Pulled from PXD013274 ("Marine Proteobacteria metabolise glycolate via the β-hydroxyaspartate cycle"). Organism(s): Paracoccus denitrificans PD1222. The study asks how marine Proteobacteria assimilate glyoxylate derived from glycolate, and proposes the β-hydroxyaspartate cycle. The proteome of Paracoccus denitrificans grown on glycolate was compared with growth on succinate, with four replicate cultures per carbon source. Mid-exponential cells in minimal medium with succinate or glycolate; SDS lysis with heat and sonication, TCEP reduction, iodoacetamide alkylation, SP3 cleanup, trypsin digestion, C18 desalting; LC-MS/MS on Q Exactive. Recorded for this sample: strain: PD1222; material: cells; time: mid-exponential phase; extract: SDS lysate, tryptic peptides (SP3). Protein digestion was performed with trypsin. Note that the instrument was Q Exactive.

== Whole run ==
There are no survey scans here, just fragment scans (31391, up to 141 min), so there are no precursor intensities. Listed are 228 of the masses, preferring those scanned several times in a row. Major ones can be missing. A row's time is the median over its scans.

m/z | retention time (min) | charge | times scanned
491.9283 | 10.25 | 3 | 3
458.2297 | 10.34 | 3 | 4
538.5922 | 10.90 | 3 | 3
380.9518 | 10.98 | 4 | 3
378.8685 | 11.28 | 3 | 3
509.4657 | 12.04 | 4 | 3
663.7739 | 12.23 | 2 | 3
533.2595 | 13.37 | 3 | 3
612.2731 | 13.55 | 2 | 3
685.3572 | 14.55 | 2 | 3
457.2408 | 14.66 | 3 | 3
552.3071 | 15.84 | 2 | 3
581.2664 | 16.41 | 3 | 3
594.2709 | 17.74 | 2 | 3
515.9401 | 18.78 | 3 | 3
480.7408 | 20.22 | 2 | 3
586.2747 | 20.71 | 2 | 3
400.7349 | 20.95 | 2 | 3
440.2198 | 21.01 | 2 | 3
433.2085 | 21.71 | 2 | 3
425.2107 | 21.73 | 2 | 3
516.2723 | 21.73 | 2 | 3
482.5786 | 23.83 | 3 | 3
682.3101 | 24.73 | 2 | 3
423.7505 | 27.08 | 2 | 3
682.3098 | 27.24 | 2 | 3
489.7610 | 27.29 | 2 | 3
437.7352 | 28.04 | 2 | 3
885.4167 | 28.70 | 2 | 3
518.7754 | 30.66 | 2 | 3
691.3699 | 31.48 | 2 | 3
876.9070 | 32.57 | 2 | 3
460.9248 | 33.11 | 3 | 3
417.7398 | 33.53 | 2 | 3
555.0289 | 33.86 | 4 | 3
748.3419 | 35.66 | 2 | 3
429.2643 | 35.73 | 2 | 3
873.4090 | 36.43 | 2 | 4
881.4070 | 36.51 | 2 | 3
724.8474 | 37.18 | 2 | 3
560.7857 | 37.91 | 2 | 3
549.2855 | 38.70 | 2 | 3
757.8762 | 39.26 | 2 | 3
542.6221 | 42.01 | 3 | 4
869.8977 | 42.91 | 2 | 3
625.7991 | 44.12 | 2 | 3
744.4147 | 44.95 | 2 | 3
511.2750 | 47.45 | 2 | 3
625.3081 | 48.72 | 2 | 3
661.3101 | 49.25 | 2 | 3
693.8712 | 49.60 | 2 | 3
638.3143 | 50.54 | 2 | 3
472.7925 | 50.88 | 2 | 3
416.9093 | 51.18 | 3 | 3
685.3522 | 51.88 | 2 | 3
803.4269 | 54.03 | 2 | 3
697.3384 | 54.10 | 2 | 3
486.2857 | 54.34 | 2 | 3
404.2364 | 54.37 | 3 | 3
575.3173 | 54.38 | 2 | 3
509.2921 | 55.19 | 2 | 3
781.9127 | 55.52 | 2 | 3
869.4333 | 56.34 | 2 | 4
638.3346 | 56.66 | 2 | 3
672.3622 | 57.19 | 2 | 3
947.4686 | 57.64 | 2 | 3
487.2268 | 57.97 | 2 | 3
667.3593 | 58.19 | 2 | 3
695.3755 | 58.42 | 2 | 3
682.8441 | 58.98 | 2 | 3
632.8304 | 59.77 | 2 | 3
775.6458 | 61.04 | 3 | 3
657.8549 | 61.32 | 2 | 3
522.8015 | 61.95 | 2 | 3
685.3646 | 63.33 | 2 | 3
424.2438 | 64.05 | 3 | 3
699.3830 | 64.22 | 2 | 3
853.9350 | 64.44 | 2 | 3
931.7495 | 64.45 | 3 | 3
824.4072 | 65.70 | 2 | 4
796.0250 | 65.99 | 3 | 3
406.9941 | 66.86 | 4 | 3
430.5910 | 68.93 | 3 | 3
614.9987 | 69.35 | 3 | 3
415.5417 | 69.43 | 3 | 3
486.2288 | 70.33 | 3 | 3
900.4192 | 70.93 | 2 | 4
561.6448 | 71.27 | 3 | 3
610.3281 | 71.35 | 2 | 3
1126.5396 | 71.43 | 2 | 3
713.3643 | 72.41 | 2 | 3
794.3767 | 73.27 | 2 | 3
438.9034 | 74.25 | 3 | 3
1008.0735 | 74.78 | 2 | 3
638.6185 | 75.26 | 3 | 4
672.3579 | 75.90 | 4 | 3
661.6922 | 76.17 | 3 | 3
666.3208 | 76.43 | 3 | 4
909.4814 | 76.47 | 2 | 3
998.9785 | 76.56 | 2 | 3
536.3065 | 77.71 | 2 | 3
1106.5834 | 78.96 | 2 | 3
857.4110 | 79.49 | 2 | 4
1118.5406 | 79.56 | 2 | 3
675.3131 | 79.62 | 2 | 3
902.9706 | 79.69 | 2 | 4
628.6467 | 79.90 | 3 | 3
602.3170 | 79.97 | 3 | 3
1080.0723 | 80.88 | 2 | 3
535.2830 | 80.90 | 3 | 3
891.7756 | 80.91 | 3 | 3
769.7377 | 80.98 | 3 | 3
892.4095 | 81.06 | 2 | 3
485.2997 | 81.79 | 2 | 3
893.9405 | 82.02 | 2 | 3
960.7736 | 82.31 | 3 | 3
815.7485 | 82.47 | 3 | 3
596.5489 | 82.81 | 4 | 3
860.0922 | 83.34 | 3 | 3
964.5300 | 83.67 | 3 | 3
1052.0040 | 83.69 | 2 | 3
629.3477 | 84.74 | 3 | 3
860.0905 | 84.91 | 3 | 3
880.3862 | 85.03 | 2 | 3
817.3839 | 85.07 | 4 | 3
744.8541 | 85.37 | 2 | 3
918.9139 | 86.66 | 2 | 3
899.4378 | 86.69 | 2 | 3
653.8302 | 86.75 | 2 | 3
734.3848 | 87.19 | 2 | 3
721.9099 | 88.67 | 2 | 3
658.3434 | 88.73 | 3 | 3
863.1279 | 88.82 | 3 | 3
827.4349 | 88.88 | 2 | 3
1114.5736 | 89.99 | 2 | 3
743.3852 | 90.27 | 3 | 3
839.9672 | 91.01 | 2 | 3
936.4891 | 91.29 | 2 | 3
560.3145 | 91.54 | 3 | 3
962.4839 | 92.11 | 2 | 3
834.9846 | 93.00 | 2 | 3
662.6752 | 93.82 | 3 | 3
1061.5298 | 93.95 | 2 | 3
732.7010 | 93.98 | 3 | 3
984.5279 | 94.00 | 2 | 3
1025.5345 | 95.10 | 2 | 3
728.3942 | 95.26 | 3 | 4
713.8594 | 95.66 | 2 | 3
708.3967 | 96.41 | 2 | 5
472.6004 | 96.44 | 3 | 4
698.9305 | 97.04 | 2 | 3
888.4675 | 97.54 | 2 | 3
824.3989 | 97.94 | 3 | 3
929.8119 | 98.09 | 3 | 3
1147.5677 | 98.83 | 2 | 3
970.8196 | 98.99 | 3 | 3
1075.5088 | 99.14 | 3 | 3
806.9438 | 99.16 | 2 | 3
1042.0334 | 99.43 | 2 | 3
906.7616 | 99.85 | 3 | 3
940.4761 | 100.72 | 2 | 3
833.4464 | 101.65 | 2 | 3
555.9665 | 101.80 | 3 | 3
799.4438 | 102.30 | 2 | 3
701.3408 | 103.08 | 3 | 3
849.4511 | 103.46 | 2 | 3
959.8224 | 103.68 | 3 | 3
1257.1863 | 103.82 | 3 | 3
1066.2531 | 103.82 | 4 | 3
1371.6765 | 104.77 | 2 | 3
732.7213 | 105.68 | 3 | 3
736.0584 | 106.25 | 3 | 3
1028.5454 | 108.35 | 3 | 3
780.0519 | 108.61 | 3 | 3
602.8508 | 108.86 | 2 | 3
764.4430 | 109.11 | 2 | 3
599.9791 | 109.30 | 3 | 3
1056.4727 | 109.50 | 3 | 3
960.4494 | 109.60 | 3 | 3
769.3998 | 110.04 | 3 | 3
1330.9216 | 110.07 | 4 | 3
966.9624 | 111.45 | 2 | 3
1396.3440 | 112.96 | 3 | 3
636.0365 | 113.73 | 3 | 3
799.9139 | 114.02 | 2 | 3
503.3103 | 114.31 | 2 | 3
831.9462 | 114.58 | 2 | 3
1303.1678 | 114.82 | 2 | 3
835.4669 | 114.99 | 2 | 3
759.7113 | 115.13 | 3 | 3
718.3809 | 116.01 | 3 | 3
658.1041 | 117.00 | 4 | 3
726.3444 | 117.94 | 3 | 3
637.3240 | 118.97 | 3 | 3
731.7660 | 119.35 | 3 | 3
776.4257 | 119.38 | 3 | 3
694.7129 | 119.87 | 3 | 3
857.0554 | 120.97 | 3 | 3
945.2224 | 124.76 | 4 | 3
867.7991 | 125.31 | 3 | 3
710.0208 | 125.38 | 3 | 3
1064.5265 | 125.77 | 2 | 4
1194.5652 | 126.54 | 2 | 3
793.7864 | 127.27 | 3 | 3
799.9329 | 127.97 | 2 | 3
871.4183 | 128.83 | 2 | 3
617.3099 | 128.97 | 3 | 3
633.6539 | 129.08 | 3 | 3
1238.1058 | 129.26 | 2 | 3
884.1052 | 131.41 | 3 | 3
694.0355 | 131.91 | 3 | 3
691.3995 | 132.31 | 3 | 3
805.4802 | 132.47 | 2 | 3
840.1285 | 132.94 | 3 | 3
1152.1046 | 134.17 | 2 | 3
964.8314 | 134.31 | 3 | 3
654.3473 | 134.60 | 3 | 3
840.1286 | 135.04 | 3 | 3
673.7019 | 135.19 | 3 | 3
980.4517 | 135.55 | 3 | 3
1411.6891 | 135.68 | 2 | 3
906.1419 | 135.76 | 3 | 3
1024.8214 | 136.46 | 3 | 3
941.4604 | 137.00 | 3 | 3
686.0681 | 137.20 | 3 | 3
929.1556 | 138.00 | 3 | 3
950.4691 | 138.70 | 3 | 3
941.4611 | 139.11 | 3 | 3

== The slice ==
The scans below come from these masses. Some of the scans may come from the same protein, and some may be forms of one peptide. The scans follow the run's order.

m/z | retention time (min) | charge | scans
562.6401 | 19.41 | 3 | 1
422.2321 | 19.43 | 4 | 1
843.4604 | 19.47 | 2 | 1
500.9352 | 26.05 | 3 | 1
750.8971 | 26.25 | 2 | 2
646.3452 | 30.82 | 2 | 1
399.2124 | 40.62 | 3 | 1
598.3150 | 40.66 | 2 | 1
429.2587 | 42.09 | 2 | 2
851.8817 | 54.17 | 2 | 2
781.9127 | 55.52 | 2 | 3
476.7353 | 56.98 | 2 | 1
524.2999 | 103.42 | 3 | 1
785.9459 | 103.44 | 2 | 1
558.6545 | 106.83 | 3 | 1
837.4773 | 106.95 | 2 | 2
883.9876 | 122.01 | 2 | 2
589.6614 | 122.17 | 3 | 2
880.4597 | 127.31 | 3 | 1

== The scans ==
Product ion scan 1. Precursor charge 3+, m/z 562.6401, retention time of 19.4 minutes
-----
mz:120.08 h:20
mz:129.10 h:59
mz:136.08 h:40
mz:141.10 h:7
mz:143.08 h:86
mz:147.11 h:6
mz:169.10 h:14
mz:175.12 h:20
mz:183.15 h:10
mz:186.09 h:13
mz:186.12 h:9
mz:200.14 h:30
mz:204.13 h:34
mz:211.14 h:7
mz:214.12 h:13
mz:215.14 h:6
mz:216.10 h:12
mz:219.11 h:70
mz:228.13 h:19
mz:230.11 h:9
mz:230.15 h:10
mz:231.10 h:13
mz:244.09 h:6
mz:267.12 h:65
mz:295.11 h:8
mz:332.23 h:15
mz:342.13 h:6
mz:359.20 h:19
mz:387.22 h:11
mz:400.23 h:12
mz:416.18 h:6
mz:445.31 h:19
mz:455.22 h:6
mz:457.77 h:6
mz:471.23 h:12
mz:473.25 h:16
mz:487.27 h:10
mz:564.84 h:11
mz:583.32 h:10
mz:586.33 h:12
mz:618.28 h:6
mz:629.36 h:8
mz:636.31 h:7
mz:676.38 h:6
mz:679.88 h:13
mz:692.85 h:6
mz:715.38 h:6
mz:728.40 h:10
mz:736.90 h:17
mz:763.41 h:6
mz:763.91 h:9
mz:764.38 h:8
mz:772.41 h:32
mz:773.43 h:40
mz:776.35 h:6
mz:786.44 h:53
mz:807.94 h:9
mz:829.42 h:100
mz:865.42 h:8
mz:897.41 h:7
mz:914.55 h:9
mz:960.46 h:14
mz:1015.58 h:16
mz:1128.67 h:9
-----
Matches: {"AAANTELTKPEDIKGK": 0.99}
Source protein: Amino acid ABC transporter substrate-binding protein, PAAT family (Pden_0716, A1AZY4)
Annotation:
- 129.10: y1-H2O
- 143.08: b2
- 147.11: y1
- 186.12: a3
- 204.13: y2
- 214.12: b3
- 332.23: y3
- 342.13: int PED
- 416.18: int ANTE
- 445.31: y4
- 455.22: int PEDI
- 457.77: y8++
- 564.84: y10++
- 629.36: y11++
- 679.88: y12++
- 736.90: y13++
- 763.41: y14-H2O++
- 763.91: y14-NH3++
- 772.41: y14++
- 786.44: y7
- 807.94: y15++
- 1015.58: y9
- 1128.67: y10

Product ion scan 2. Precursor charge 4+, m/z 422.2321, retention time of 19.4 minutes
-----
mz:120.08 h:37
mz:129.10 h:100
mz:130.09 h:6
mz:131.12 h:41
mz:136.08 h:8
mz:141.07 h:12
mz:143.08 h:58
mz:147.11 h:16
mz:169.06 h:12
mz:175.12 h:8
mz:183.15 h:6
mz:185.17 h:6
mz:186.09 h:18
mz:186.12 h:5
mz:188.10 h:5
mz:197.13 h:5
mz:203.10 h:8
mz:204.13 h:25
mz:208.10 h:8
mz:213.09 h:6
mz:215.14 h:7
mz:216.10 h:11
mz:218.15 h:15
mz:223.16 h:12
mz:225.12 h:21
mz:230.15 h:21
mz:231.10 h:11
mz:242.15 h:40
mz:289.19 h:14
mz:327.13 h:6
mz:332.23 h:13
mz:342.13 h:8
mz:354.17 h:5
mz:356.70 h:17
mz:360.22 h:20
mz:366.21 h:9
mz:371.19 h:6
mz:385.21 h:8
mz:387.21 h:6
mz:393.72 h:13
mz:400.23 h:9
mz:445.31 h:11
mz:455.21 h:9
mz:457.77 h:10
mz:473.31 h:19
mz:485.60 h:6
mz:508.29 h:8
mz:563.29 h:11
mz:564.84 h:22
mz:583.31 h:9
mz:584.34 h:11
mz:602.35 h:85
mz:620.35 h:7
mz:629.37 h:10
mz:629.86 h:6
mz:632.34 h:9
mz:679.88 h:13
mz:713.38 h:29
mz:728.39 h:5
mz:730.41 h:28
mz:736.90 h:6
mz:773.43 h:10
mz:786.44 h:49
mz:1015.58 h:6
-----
Same neutral mass as scan 1, in a different charge state and at about the same time. The peaks in common include scan 1's y3, y4, y7, y8++, y9, y10++, y12++ and y13++.
Matches: {"AAANTELTKPEDIKGK": 0.99}
Source protein: Amino acid ABC transporter substrate-binding protein, PAAT family (Pden_0716, A1AZY4)
Annotation:
- 129.10: y1-H2O
- 130.09: y1-NH3
- 143.08: b2
- 147.11: y1
- 186.12: a3
- 204.13: y2
- 223.16: y4++
- 332.23: y3
- 342.13: int PED
- 385.21: y7-NH3++
- 393.72: y7++
- 445.31: y4
- 455.21: int PEDI
- 457.77: y8++
- 508.29: y9++
- 564.84: y10++
- 583.31: int PEDIK
- 620.35: y11-H2O++
- 679.88: y12++
- 728.39: y13-NH3++
- 736.90: y13++
- 786.44: y7
- 1015.58: y9

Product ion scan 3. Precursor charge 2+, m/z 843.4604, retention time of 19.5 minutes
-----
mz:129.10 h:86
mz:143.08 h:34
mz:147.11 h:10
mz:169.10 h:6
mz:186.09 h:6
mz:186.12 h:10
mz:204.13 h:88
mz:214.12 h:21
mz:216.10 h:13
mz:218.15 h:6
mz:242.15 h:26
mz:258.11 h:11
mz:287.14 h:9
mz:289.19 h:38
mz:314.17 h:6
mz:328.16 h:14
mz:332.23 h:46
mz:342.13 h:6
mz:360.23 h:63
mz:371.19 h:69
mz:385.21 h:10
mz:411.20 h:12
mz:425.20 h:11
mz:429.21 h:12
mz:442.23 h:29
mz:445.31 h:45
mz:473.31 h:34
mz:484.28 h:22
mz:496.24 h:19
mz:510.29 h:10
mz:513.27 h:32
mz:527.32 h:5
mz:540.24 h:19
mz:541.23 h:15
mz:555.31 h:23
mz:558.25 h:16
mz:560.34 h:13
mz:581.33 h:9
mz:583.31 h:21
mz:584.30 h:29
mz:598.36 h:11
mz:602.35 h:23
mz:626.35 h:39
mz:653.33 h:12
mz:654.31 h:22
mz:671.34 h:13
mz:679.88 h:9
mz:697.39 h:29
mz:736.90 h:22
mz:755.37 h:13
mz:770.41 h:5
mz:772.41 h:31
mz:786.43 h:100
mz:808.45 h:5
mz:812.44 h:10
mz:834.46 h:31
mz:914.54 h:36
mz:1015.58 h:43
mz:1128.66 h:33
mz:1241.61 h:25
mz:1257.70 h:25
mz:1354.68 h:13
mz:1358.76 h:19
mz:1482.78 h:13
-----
Same neutral mass as scan 2, in a different charge state and at about the same time. Recurring here: scan 2's y1, y2, y3, y4, y7, y9, y12++ and y13++.
Matches: {"AAANTELTKPEDIKGK": 0.99}
Source protein: Amino acid ABC transporter substrate-binding protein, PAAT family (Pden_0716, A1AZY4)
Annotation:
- 129.10: y1-H2O
- 143.08: b2
- 147.11: y1
- 186.09: int AN
- 186.12: a3
- 204.13: y2
- 214.12: b3
- 216.10: int NT
- 287.14: int ANT
- 328.16: b4
- 332.23: y3
- 342.13: int PED
- 411.20: b5-H2O
- 429.21: b5
- 442.23: b9-NH3++
- 445.31: y4
- 540.24: b6-H2O
- 541.23: b6-NH3
- 558.25: b6
- 560.34: y5
- 583.31: int PEDIK
- 653.33: b7-H2O
- 654.31: b7-NH3
- 671.34: b7
- 679.88: y12++
- 736.90: y13++
- 755.37: b8-NH3
- 770.41: b15++
- 786.43: y7
- 834.46: prec-H2O++
- 914.54: y8
- 1015.58: y9
- 1128.66: y10
- 1241.61: b12
- 1257.70: y11
- 1354.68: b13
- 1358.76: y12
- 1482.78: b14

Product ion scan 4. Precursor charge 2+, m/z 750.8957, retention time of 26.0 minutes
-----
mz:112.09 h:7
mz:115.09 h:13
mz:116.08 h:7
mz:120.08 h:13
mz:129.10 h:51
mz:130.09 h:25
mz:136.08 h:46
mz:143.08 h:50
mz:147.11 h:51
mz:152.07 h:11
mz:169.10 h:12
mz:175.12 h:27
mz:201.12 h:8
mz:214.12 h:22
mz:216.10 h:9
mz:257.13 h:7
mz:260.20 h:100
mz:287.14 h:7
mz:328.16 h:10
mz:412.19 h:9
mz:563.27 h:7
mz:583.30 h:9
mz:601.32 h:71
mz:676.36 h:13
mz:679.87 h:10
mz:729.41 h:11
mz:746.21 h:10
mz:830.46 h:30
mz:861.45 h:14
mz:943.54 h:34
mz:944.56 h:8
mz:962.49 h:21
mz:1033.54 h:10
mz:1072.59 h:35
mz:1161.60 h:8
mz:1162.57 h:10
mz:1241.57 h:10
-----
Compared with scan 1, the neutral mass is about 185.12 Da lighter. Recurring here: that scan's b2, b3 and y1. Shifted by that mass, divided by the ion's charge: scan 1's y4 to 260.20 (y2 here), y7 to 601.32 (y5 here), y9 to 830.46 (y7 here), y10 to 943.54 (y8 here), y14++ to 679.87 (y12++ here).
Matches: {"AAANTELTKPEDIK": 0.99}
Source protein: Amino acid ABC transporter substrate-binding protein, PAAT family (Pden_0716, A1AZY4)
Annotation:
- 115.09: a2
- 129.10: y1-H2O
- 130.09: y1-NH3
- 143.08: b2
- 147.11: y1
- 214.12: b3
- 216.10: int NT
- 257.13: int AAN
- 260.20: y2
- 287.14: int ANT
- 328.16: b4
- 412.19: b5-NH3
- 601.32: y5
- 679.87: y12++
- 729.41: y6
- 830.46: y7
- 943.54: y8
- 1072.59: y9

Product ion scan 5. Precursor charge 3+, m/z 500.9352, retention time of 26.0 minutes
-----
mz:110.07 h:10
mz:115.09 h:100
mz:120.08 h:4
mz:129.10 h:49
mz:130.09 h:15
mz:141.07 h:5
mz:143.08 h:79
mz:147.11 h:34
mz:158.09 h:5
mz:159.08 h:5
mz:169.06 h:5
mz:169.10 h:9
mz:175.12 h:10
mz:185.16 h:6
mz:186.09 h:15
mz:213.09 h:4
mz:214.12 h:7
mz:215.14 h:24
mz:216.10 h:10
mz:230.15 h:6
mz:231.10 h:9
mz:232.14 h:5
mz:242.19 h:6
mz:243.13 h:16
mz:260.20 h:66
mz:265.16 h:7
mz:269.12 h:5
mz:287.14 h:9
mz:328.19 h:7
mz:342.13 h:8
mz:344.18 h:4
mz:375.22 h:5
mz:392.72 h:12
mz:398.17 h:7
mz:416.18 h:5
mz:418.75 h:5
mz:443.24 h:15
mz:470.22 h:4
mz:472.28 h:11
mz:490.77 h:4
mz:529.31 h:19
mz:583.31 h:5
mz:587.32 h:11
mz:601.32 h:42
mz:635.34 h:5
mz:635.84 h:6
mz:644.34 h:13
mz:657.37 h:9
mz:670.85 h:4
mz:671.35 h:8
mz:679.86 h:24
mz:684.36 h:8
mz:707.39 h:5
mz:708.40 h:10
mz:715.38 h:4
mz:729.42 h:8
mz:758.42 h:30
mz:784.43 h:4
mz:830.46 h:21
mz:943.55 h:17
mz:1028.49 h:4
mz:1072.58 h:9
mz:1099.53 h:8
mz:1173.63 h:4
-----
Same neutral mass as scan 4, at another charge and at about the same time. Shared peaks include scan 4's y1, y2, y5, y6, y7, y8, y9 and y12++.
Matches: {"AAANTELTKPEDIK": 0.99}
Source protein: Amino acid ABC transporter substrate-binding protein, PAAT family (Pden_0716, A1AZY4)
Annotation:
- 115.09: a2
- 129.10: y1-H2O
- 130.09: y1-NH3
- 143.08: b2
- 147.11: y1
- 158.09: int AN-CO
- 186.09: int AN
- 213.09: int TE-H2O
- 214.12: b3
- 215.14: int LT
- 216.10: int NT
- 230.15: int TK
- 231.10: int TE
- 242.19: y2-H2O
- 243.13: int EL
- 260.20: y2
- 269.12: int ANT-H2O
- 287.14: int ANT
- 342.13: int PED
- 344.18: int TEL
- 375.22: y3
- 416.18: int ANTE
- 470.22: int KPED
- 472.28: y8++
- 583.31: y5-H2O
- 587.32: y10++
- 601.32: y5
- 635.34: y11-H2O++
- 635.84: y11-NH3++
- 644.34: y11++
- 670.85: y12-H2O++
- 679.86: y12++
- 715.38: y13++
- 729.42: y6
- 830.46: y7
- 943.55: y8
- 1072.58: y9
- 1173.63: y10

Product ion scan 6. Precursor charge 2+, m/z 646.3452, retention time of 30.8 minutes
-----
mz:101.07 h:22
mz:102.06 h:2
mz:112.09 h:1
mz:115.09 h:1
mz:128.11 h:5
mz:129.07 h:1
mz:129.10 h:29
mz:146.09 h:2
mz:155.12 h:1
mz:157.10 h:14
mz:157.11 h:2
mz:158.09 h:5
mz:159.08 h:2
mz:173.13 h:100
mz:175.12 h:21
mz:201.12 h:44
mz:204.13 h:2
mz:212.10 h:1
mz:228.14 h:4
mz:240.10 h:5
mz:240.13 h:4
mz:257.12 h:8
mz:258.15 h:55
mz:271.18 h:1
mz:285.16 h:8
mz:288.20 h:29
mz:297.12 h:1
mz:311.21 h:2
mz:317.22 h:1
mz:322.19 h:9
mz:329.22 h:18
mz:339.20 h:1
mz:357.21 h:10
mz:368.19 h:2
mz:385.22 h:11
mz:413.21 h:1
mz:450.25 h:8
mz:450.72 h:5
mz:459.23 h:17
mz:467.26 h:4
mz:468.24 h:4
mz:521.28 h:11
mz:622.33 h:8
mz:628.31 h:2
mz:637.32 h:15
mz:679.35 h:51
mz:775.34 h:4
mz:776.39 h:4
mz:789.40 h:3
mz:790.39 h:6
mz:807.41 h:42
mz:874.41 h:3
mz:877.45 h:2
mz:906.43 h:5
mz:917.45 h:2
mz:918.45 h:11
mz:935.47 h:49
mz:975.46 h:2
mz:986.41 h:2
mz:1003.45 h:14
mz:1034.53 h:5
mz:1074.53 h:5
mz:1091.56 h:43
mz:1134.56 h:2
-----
Matches: {"TVGVQQGTAQFR": 0.90}
Source protein: Amino acid ABC transporter substrate-binding protein, PAAT family (Pden_0716, A1AZY4)
Annotation:
- 101.07: immonium Q
- 112.09: immonium R-NH3
- 129.10: int VG-CO
- 157.10: int VG
- 157.11: y1-H2O
- 158.09: y1-NH3
- 159.08: int GT
- 173.13: a2
- 175.12: y1
- 201.12: b2
- 228.14: int VQ
- 240.13: b3-H2O
- 257.12: int QQ
- 258.15: b3
- 285.16: int GVQ
- 322.19: y2
- 329.22: a4
- 339.20: b4-H2O
- 357.21: b4
- 450.25: y3
- 459.23: y8-H2O++
- 467.26: b5-H2O
- 521.28: y4
- 622.33: y5
- 679.35: y6
- 789.40: y7-H2O
- 790.39: y7-NH3
- 807.41: y7
- 917.45: y8-H2O
- 918.45: y8-NH3
- 935.47: y8
- 1034.53: y9
- 1074.53: y10-NH3
- 1091.56: y10

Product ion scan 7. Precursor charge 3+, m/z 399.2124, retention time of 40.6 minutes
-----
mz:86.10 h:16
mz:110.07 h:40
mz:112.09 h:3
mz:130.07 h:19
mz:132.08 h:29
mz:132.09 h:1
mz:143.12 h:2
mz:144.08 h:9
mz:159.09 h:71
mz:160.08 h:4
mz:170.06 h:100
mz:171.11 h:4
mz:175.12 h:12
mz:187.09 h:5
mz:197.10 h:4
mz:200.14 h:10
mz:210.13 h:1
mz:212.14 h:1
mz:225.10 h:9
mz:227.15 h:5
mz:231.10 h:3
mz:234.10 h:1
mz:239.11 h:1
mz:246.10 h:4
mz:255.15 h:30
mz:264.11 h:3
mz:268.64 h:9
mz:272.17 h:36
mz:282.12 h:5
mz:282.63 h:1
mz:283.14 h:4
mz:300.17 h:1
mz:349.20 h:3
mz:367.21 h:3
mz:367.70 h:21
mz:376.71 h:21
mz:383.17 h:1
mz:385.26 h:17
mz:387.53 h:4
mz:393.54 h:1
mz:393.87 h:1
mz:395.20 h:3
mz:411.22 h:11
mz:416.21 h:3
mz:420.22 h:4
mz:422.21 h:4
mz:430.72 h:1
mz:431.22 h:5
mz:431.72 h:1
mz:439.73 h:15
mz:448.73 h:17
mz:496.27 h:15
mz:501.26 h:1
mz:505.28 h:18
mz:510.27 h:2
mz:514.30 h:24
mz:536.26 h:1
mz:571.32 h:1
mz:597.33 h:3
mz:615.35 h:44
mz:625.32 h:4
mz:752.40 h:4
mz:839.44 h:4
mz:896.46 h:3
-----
Matches: {"WLGSHTELPR": 0.99}
Source protein: Amino acid ABC transporter substrate-binding protein, PAAT family (Pden_0716, A1AZY4)
Annotation:
- 86.10: immonium L/I
- 110.07: immonium H
- 112.09: immonium R-NH3
- 143.12: int LG-CO
- 159.09: immonium W
- 171.11: int LG
- 175.12: y1
- 197.10: int SH-CO
- 225.10: int SH
- 231.10: int TE
- 239.11: int HT
- 255.15: y2-NH3
- 264.11: int GSH-H2O
- 272.17: y2
- 282.12: int GSH
- 300.17: b2
- 367.70: y6-H2O++
- 376.71: y6++
- 383.17: int GSHT
- 385.26: y3
- 393.54: prec-NH3+++
- 393.87: prec-NH3+++ iso1
- 395.20: int LGSH
- 411.22: y7-H2O++
- 420.22: y7++
- 439.73: y8-H2O++
- 448.73: y8++
- 496.27: y9-H2O++
- 505.28: y9++
- 514.30: y4
- 597.33: y5-H2O
- 615.35: y5
- 752.40: y6
- 839.44: y7
- 896.46: y8

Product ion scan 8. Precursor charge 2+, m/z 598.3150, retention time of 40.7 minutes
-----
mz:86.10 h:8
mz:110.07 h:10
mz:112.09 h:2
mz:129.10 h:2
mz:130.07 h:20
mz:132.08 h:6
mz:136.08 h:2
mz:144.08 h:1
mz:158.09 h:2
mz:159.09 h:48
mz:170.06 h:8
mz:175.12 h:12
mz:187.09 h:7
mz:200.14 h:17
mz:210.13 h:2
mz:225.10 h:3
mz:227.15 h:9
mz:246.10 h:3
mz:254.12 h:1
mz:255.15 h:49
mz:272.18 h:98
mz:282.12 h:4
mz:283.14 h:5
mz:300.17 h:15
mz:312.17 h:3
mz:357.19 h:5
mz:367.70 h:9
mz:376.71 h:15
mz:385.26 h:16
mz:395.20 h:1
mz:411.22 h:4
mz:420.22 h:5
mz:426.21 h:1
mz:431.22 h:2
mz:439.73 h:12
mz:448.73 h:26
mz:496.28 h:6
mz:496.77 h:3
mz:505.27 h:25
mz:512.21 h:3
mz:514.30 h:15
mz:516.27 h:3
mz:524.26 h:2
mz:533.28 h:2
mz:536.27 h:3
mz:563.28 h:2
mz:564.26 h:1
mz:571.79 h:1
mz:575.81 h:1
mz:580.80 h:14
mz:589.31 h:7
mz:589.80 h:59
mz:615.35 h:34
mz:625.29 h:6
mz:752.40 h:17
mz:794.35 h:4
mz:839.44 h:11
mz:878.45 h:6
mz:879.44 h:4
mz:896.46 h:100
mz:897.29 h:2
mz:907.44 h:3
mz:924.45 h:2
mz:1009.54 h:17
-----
Same neutral mass as scan 7, at another charge and at about the same time. The peaks in common include that scan's y5, y6, y6++, y7, y7++, y8, y8++ and y9++.
Matches: {"WLGSHTELPR": 0.99}
Source protein: Amino acid ABC transporter substrate-binding protein, PAAT family (Pden_0716, A1AZY4)
Annotation:
- 86.10: immonium L/I
- 110.07: immonium H
- 112.09: immonium R-NH3
- 158.09: y1-NH3
- 159.09: immonium W
- 175.12: y1
- 225.10: int SH
- 255.15: y2-NH3
- 282.12: int GSH
- 300.17: b2
- 357.19: b3
- 367.70: y6-H2O++
- 376.71: y6++
- 385.26: y3
- 395.20: int LGSH
- 411.22: y7-H2O++
- 420.22: y7++
- 426.21: b4-H2O
- 439.73: y8-H2O++
- 448.73: y8++
- 496.77: y9-NH3++
- 505.27: y9++
- 514.30: y4
- 563.28: b5-H2O
- 589.31: prec-H2O++
- 589.80: prec-NH3++
- 615.35: y5
- 752.40: y6
- 839.44: y7
- 878.45: y8-H2O
- 896.46: y8
- 1009.54: y9

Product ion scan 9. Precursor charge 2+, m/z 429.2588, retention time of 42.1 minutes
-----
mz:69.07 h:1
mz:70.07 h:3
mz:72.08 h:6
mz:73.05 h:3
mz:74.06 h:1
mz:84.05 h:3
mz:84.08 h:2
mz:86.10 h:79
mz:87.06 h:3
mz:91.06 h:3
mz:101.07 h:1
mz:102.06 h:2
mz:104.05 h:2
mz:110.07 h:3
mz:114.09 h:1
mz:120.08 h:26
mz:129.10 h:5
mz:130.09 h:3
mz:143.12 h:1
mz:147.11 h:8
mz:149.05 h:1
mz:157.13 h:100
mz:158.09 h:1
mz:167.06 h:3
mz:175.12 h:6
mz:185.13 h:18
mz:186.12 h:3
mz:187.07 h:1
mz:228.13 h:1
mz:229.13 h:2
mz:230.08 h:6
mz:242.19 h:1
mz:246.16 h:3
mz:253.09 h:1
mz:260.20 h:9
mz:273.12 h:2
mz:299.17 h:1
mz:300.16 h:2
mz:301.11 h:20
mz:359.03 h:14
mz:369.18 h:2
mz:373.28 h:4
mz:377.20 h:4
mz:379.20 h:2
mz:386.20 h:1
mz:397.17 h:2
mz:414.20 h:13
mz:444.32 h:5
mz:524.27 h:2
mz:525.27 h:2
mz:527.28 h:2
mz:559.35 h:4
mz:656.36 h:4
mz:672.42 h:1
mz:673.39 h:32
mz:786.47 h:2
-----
Matches: {"AINDALLK": 0.99}
Source protein: Amino acid ABC transporter substrate-binding protein, PAAT family (Pden_0716, A1AZY4)
Annotation:
- 84.08: immonium K-NH3
- 86.10: immonium L/I
- 87.06: immonium N
- 129.10: y1-H2O
- 130.09: y1-NH3
- 147.11: y1
- 157.13: a2
- 185.13: b2
- 187.07: int DA
- 228.13: int IN
- 230.08: int ND
- 242.19: y2-H2O
- 260.20: y2
- 299.17: b3
- 300.16: int DAL
- 301.11: int NDA
- 373.28: y3
- 386.20: a4
- 397.17: b4-NH3
- 414.20: b4
- 444.32: y4
- 559.35: y5
- 656.36: y6-NH3
- 673.39: y6
- 786.47: y7

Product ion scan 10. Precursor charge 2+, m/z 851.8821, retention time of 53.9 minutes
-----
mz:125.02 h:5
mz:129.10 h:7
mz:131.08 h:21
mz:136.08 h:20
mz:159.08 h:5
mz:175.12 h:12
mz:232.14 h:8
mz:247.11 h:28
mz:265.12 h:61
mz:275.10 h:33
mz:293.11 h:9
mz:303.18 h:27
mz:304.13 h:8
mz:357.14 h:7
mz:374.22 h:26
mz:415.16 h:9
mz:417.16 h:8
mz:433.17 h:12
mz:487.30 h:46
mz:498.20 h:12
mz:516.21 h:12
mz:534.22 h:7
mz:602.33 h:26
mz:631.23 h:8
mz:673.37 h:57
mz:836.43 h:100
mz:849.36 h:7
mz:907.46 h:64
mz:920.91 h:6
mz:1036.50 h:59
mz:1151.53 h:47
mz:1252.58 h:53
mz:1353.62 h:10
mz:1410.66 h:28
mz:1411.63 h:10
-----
Matches: {"EYGTTDEAYADLAAGR": 0.99}
Source protein: Amino acid ABC transporter substrate-binding protein, PAAT family (Pden_0716, A1AZY4)
Annotation:
- 131.08: int GT-CO
- 136.08: immonium Y
- 159.08: int GT
- 175.12: y1
- 232.14: y2
- 265.12: a2
- 275.10: b2-H2O
- 293.11: b2
- 303.18: y3
- 374.22: y4
- 417.16: int TDEA
- 433.17: b4-H2O
- 487.30: y5
- 534.22: b5-H2O
- 602.33: y6
- 673.37: y7
- 836.43: y8
- 907.46: y9
- 1036.50: y10
- 1151.53: y11
- 1252.58: y12
- 1353.62: y13
- 1410.66: y14

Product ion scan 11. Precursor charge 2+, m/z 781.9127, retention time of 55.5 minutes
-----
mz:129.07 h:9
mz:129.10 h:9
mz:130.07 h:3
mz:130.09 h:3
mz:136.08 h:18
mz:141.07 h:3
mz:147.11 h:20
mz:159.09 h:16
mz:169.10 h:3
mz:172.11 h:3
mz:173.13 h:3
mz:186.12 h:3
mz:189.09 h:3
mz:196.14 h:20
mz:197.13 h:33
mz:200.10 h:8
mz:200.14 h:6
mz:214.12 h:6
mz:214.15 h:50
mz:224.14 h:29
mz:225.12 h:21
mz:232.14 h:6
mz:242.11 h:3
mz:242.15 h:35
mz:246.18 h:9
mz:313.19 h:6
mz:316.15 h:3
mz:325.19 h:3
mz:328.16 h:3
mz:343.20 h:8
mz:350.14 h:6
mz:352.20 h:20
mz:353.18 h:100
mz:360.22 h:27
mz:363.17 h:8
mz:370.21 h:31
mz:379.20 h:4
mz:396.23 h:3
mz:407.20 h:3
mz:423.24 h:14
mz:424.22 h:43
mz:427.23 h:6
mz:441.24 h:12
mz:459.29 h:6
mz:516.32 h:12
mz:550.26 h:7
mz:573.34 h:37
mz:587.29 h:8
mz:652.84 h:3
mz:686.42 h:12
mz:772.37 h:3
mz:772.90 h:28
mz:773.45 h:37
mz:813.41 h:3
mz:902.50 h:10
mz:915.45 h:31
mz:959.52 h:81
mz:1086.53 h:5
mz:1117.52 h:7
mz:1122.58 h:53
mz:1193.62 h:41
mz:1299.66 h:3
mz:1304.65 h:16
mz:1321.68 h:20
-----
Matches: {"QLQAYGESLGGVNVK": 0.99}
Source protein: Amino acid ABC transporter substrate-binding protein, PAAT family (Pden_0716, A1AZY4)
Annotation:
- 129.10: y1-H2O
- 130.09: y1-NH3
- 136.08: immonium Y
- 147.11: y1
- 172.11: int QA-CO
- 186.12: int VN-CO
- 200.10: int QA
- 214.12: int VN
- 214.15: a2
- 224.14: b2-H2O
- 225.12: b2-NH3
- 242.15: b2
- 246.18: y2
- 313.19: int LQA
- 328.16: int GGVN
- 343.20: y3-NH3
- 350.14: int YGE
- 352.20: b3-H2O
- 353.18: b3-NH3
- 360.22: y3
- 363.17: int QAY
- 370.21: b3
- 423.24: b4-H2O
- 424.22: b4-NH3
- 441.24: b4
- 459.29: y4
- 516.32: y5
- 573.34: y6
- 587.29: b5-NH3
- 686.42: y7
- 772.90: prec-H2O++
- 773.45: y8
- 902.50: y9
- 959.52: y10
- 1086.53: b11-H2O
- 1122.58: y11
- 1193.62: y12
- 1304.65: y13-NH3
- 1321.68: y13

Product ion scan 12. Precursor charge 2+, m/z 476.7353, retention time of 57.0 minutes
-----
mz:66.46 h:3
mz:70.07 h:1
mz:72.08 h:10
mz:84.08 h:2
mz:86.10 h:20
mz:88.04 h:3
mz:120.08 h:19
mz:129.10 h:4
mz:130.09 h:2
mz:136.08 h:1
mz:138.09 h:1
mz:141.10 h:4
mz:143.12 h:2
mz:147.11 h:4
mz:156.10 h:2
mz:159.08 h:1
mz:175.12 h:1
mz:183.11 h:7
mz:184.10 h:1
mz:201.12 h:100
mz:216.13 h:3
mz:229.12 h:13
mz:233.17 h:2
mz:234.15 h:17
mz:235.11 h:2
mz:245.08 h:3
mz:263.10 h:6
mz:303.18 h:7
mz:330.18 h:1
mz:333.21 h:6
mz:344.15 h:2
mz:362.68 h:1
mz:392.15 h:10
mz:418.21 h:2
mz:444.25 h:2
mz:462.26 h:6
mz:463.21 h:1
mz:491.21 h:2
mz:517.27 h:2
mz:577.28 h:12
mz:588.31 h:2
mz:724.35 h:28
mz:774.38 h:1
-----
Matches: {"DLFDEVSK": 0.99}
Source protein: Amino acid ABC transporter substrate-binding protein, PAAT family (Pden_0716, A1AZY4)
Annotation:
- 72.08: immonium V
- 84.08: immonium K-NH3
- 86.10: immonium L/I
- 88.04: a1
- 120.08: immonium F
- 129.10: y1-H2O
- 130.09: y1-NH3
- 147.11: y1
- 201.12: a2
- 216.13: y2-H2O
- 229.12: b2
- 234.15: y2
- 235.11: int FD-CO
- 245.08: int DE
- 263.10: int FD
- 333.21: y3
- 344.15: int DEV
- 362.68: y6++
- 392.15: int FDE
- 462.26: y4
- 491.21: b4
- 577.28: y5
- 724.35: y6

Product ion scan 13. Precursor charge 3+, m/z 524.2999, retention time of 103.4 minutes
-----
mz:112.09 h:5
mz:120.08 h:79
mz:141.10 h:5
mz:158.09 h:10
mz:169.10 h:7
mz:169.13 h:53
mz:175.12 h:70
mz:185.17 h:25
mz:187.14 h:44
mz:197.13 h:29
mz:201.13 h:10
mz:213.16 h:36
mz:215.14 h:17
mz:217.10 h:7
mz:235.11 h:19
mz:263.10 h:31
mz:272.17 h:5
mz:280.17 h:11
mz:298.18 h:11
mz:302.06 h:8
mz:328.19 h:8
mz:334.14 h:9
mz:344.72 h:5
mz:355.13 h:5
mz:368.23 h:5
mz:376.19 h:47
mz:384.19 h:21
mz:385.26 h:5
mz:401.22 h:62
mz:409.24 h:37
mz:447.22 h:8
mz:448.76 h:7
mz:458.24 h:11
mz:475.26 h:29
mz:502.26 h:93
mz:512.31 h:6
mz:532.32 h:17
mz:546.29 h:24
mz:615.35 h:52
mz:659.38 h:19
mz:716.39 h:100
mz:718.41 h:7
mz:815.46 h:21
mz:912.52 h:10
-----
Matches: {"FDIVIAPVTITPER": 0.99}
Source protein: Amino acid ABC transporter substrate-binding protein, PAAT family (Pden_0716, A1AZY4)
Annotation:
- 112.09: immonium R-NH3
- 120.08: immonium F
- 141.10: int AP-CO
- 158.09: y1-NH3
- 169.10: int AP
- 169.13: int PV-CO
- 175.12: y1
- 185.17: int IV-CO
- 187.14: int TI-CO
- 197.13: int PV
- 201.13: int VT
- 213.16: int IV
- 215.14: int TI
- 235.11: a2
- 263.10: b2
- 280.17: int PVT-H2O
- 298.18: int PVT
- 328.19: int DIV
- 376.19: b3
- 384.19: y3-NH3
- 401.22: y3
- 475.26: b4
- 502.26: y4
- 512.31: int PVTIT
- 615.35: y5
- 659.38: b6
- 716.39: y6
- 815.46: y7
- 912.52: y8

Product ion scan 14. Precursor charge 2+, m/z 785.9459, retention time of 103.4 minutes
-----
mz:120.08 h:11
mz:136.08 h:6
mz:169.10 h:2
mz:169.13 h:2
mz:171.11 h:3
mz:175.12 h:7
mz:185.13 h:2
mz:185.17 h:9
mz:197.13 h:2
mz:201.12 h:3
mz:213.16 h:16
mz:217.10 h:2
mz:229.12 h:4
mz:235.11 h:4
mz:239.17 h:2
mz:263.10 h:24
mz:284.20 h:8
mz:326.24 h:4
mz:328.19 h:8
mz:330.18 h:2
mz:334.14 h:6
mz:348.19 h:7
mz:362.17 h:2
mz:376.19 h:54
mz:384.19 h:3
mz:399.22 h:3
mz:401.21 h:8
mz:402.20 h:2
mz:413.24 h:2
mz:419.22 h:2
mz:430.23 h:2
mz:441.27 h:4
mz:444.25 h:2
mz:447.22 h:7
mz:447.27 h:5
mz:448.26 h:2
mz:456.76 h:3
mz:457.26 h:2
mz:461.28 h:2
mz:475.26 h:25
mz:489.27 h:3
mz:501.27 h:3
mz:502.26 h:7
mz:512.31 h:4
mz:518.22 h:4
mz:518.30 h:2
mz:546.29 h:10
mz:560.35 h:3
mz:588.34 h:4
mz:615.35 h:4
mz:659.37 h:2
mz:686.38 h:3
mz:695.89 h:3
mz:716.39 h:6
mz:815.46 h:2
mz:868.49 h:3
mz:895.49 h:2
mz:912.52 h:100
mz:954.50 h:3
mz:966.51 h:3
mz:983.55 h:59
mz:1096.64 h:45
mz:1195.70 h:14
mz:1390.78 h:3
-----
The same neutral mass as scan 13, at another charge and at about the same time. Recurring here: scan 13's b6, y1, y3, y4, y5, y6, y7 and y8.
Matches: {"FDIVIAPVTITPER": 0.99}
Source protein: Amino acid ABC transporter substrate-binding protein, PAAT family (Pden_0716, A1AZY4)
Annotation:
- 120.08: immonium F
- 169.10: int AP
- 169.13: int PV-CO
- 175.12: y1
- 185.13: int IA
- 185.17: int IV-CO
- 197.13: int PV
- 201.12: int VT
- 213.16: int IV
- 229.12: int DI
- 235.11: a2
- 263.10: b2
- 284.20: int VIA
- 326.24: int IVI
- 328.19: int DIV
- 348.19: a3
- 376.19: b3
- 384.19: y3-NH3
- 401.21: y3
- 413.24: int TITP
- 441.27: int DIVI
- 456.76: y8++
- 475.26: b4
- 502.26: y4
- 512.31: int PVTIT
- 588.34: b5
- 615.35: y5
- 659.37: b6
- 716.39: y6
- 815.46: y7
- 895.49: y8-NH3
- 912.52: y8
- 983.55: y9
- 1096.64: y10
- 1195.70: y11

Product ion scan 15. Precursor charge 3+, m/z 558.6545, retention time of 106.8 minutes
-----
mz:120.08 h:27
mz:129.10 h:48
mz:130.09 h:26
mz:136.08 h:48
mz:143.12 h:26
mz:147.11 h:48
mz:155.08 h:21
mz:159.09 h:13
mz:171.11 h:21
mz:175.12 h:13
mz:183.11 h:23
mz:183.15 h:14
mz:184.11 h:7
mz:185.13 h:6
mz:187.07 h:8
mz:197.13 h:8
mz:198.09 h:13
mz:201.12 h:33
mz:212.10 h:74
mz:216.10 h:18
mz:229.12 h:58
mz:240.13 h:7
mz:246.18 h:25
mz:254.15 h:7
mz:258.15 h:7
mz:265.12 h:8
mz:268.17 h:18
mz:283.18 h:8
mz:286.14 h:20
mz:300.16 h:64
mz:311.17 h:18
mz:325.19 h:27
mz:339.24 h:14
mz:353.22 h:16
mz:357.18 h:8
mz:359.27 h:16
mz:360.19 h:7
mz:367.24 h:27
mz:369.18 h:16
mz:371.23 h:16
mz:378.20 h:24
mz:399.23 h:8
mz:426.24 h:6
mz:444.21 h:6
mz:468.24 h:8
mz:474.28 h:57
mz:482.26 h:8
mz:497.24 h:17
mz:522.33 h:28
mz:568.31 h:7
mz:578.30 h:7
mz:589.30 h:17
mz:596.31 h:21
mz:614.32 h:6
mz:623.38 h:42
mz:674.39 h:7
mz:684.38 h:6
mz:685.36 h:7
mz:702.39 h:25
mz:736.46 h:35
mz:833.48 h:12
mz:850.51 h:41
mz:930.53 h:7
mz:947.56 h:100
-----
Matches: {"LDAVAGSLPNLTYLVK": 0.99}
Source protein: Amino acid ABC transporter substrate-binding protein, PAAT family (Pden_0716, A1AZY4)
Annotation:
- 129.10: y1-H2O
- 130.09: y1-NH3
- 136.08: immonium Y
- 143.12: int AV-CO
- 147.11: y1
- 171.11: int AV
- 184.11: int PN-CO
- 187.07: int DA
- 198.09: int AGS-H2O
- 201.12: a2
- 212.10: int PN
- 216.10: int AGS
- 229.12: b2
- 240.13: int GSL-H2O
- 246.18: y2
- 258.15: int GSL
- 265.12: int TY
- 286.14: int DAV
- 300.16: b3
- 325.19: int LPN
- 357.18: int DAVA
- 359.27: y3
- 360.19: int LTY-H2O
- 371.23: a4
- 378.20: int LTY
- 399.23: b4
- 474.28: y8++
- 522.33: y4
- 589.30: int PNLTY
- 596.31: b7-H2O
- 614.32: b7
- 623.38: y5
- 702.39: int PNLTYL
- 736.46: y6
- 833.48: y7-NH3
- 850.51: y7
- 930.53: y8-NH3
- 947.56: y8

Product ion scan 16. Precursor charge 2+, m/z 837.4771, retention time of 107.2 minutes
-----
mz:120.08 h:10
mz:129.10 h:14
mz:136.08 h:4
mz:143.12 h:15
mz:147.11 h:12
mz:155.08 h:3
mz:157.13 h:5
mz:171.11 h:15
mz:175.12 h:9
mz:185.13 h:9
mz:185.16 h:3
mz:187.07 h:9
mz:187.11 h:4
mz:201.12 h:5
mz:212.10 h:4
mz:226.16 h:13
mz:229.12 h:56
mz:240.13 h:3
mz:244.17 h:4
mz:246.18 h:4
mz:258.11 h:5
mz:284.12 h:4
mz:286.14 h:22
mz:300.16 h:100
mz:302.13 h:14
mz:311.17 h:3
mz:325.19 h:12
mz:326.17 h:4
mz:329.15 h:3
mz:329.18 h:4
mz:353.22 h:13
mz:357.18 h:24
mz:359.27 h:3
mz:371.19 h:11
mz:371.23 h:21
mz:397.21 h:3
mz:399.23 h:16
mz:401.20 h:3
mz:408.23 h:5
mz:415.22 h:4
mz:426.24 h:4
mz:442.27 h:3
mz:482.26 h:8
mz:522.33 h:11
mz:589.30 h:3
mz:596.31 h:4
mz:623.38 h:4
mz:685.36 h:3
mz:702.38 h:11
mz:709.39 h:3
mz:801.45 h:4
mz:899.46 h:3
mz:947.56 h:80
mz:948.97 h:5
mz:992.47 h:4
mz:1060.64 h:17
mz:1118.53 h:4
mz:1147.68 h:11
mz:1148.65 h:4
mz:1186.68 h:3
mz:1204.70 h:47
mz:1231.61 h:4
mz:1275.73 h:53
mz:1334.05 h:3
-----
The same neutral mass as scan 15, in a different charge state and at about the same time. The peaks in common include scan 15's b3, b4, y1, y2, y3, y4, y5 and y8.
Matches: {"LDAVAGSLPNLTYLVK": 0.99}
Source protein: Amino acid ABC transporter substrate-binding protein, PAAT family (Pden_0716, A1AZY4)
Annotation:
- 129.10: y1-H2O
- 136.08: immonium Y
- 143.12: int AV-CO
- 147.11: y1
- 171.11: int AV
- 187.07: int DA
- 201.12: a2
- 212.10: int PN
- 229.12: b2
- 246.18: y2
- 286.14: int DAV
- 300.16: b3
- 311.17: int NLT-H2O
- 325.19: int LPN
- 329.18: int NLT
- 357.18: int DAVA
- 359.27: y3
- 371.23: a4
- 399.23: b4
- 426.24: int PNLT
- 522.33: y4
- 589.30: int PNLTY
- 596.31: b7-H2O
- 623.38: y5
- 702.38: int PNLTYL
- 709.39: b8-H2O
- 947.56: y8
- 1060.64: y9
- 1147.68: y10
- 1186.68: y11-H2O
- 1204.70: y11
- 1275.73: y12

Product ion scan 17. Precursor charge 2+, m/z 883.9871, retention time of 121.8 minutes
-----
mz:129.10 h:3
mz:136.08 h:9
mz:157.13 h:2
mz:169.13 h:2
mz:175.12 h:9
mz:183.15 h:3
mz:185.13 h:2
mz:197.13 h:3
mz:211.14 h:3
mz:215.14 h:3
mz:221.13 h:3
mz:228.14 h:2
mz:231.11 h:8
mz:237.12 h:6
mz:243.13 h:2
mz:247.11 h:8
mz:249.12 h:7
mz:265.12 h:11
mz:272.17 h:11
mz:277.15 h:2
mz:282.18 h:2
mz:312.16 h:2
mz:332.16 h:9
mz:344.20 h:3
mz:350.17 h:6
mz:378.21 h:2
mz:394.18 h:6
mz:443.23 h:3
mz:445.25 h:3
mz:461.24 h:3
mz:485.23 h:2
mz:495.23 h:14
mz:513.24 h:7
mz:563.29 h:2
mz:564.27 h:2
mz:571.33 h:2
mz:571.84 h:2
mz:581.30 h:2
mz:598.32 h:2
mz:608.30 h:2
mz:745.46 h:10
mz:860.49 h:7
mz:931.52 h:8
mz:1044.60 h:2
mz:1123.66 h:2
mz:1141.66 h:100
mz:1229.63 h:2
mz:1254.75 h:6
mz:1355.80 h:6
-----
Matches: {"YTFTLPIADATVSLVR": 0.99}
Source protein: Amino acid ABC transporter substrate-binding protein, PAAT family (Pden_0716, A1AZY4)
Annotation:
- 136.08: immonium Y
- 157.13: int IA-CO
- 175.12: y1
- 183.15: int LP-CO
- 185.13: int IA
- 197.13: int TL-H2O
- 211.14: int LP
- 215.14: int TL
- 221.13: int TF-CO
- 231.11: int TF-H2O
- 237.12: a2
- 247.11: b2-H2O
- 249.12: int TF
- 265.12: b2
- 332.16: int TFT-H2O
- 350.17: int TFT
- 394.18: b3-H2O
- 495.23: b4-H2O
- 513.24: b4
- 571.33: y11++
- 571.84: y11++ iso1
- 608.30: b5-H2O
- 745.46: y7
- 860.49: y8
- 931.52: y9
- 1044.60: y10
- 1123.66: y11-H2O
- 1141.66: y11
- 1254.75: y12
- 1355.80: y13

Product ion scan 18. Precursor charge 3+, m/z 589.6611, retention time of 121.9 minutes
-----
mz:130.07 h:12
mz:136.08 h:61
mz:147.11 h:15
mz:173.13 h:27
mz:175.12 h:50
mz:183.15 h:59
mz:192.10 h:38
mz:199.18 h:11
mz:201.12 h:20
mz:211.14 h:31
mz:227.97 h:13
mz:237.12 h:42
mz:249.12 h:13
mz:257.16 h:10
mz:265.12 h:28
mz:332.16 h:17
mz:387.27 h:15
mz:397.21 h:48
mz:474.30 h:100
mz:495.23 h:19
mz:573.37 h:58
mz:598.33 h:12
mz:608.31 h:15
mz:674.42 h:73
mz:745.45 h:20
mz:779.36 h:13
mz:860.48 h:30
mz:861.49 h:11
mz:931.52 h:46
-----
The same neutral mass as scan 17, at another charge and at about the same time. Shared peaks include scan 17's b2, y1, y7, y8 and y9.
Matches: {"YTFTLPIADATVSLVR": 0.99}
Source protein: Amino acid ABC transporter substrate-binding protein, PAAT family (Pden_0716, A1AZY4)
Annotation:
- 136.08: immonium Y
- 173.13: int TV-CO
- 175.12: y1
- 183.15: int LP-CO
- 201.12: int TV
- 211.14: int LP
- 237.12: a2
- 249.12: int TF
- 257.16: y2-NH3
- 265.12: b2
- 387.27: y3
- 397.21: int PIAD
- 474.30: y4
- 495.23: b4-H2O
- 573.37: y5
- 608.31: b5-H2O
- 674.42: y6
- 745.45: y7
- 860.48: y8
- 931.52: y9

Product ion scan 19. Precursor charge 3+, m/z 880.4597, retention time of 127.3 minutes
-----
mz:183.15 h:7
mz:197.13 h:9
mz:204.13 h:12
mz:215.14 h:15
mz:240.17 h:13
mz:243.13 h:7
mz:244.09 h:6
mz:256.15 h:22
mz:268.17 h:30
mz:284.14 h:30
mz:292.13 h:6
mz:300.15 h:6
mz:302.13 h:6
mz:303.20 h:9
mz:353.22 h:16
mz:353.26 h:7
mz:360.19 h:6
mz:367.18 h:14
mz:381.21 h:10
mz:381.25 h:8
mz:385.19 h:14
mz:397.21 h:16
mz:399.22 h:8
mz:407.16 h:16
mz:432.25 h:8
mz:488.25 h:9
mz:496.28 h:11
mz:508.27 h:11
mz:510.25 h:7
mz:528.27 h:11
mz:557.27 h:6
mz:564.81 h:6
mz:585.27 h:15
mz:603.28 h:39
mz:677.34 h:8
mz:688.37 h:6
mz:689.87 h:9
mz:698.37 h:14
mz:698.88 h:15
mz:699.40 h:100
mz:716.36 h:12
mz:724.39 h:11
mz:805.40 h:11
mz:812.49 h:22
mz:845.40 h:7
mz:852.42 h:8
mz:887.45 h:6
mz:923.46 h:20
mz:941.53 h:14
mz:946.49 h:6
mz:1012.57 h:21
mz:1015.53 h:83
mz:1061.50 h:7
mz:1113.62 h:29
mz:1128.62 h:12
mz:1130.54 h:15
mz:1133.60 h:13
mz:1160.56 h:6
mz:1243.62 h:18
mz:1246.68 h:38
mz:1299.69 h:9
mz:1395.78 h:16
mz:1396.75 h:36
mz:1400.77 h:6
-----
Matches: {"EIGVEPVYQDIPWTAELPGLEVGK": 0.99}
Source protein: Amino acid ABC transporter substrate-binding protein, PAAT family (Pden_0716, A1AZY4)
Annotation:
- 197.13: int PV
- 204.13: y2
- 215.14: a2
- 243.13: b2
- 244.09: int QD
- 256.15: int PW-CO
- 268.17: int LPG
- 284.14: int PW
- 292.13: int YQ
- 300.15: b3
- 302.13: int TAE
- 303.20: y3
- 360.19: int PVY
- 367.18: int PWT-H2O
- 381.21: b4-H2O
- 381.25: int LPGL
- 385.19: int PWT
- 397.21: int ELPG
- 399.22: b4
- 407.16: int YQD
- 432.25: y4
- 488.25: int PVYQ
- 496.28: int PGLEV
- 510.25: b5-H2O
- 528.27: b5
- 585.27: int PWTAE
- 603.28: int PVYQD
- 689.87: y13-H2O++
- 698.88: y13++
- 699.40: y7
- 716.36: int PVYQDI
- 724.39: b7
- 812.49: y8
- 887.45: b8
- 941.53: y9
- 1012.57: y10
- 1113.62: y11
- 1130.54: b10
- 1243.62: b11
- 1299.69: y12
- 1396.75: y13

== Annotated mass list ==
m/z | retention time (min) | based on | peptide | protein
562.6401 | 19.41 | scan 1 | AAANTELTKPEDIKGK | Amino acid ABC transporter substrate-binding protein, PAAT family (A1AZY4)
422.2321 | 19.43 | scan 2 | AAANTELTKPEDIKGK | Amino acid ABC transporter substrate-binding protein, PAAT family (A1AZY4)
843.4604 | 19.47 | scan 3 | AAANTELTKPEDIKGK | Amino acid ABC transporter substrate-binding protein, PAAT family (A1AZY4)
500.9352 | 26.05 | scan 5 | AAANTELTKPEDIK | Amino acid ABC transporter substrate-binding protein, PAAT family (A1AZY4)
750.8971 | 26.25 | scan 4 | AAANTELTKPEDIK | Amino acid ABC transporter substrate-binding protein, PAAT family (A1AZY4)
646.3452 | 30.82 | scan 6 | TVGVQQGTAQFR | Amino acid ABC transporter substrate-binding protein, PAAT family (A1AZY4)
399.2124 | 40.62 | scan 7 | WLGSHTELPR | Amino acid ABC transporter substrate-binding protein, PAAT family (A1AZY4)
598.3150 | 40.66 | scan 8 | WLGSHTELPR | Amino acid ABC transporter substrate-binding protein, PAAT family (A1AZY4)
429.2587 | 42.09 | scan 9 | AINDALLK | Amino acid ABC transporter substrate-binding protein, PAAT family (A1AZY4)
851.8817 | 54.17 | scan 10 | EYGTTDEAYADLAAGR | Amino acid ABC transporter substrate-binding protein, PAAT family (A1AZY4)
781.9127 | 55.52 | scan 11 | QLQAYGESLGGVNVK | Amino acid ABC transporter substrate-binding protein, PAAT family (A1AZY4)
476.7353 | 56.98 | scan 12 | DLFDEVSK | Amino acid ABC transporter substrate-binding protein, PAAT family (A1AZY4)
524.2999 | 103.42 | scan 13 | FDIVIAPVTITPER | Amino acid ABC transporter substrate-binding protein, PAAT family (A1AZY4)
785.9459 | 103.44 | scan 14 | FDIVIAPVTITPER | Amino acid ABC transporter substrate-binding protein, PAAT family (A1AZY4)
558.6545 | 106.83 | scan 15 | LDAVAGSLPNLTYLVK | Amino acid ABC transporter substrate-binding protein, PAAT family (A1AZY4)
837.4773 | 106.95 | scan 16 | LDAVAGSLPNLTYLVK | Amino acid ABC transporter substrate-binding protein, PAAT family (A1AZY4)
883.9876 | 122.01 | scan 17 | YTFTLPIADATVSLVR | Amino acid ABC transporter substrate-binding protein, PAAT family (A1AZY4)
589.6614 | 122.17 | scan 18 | YTFTLPIADATVSLVR | Amino acid ABC transporter substrate-binding protein, PAAT family (A1AZY4)
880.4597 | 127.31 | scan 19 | EIGVEPVYQDIPWTAELPGLEVGK | Amino acid ABC transporter substrate-binding protein, PAAT family (A1AZY4)

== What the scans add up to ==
- Scans 1, 2, 3, 4, 5, 6, 7, 8, 9, 10, 11, 12, 13, 14, 15, 16, 17, 18 and 19: 12 peptides of Amino acid ABC transporter substrate-binding protein, PAAT family (Pden_0716, A1AZY4). These scans cover residues 62-107, 111-201, 237-244 and 258-267 of its 272 residues.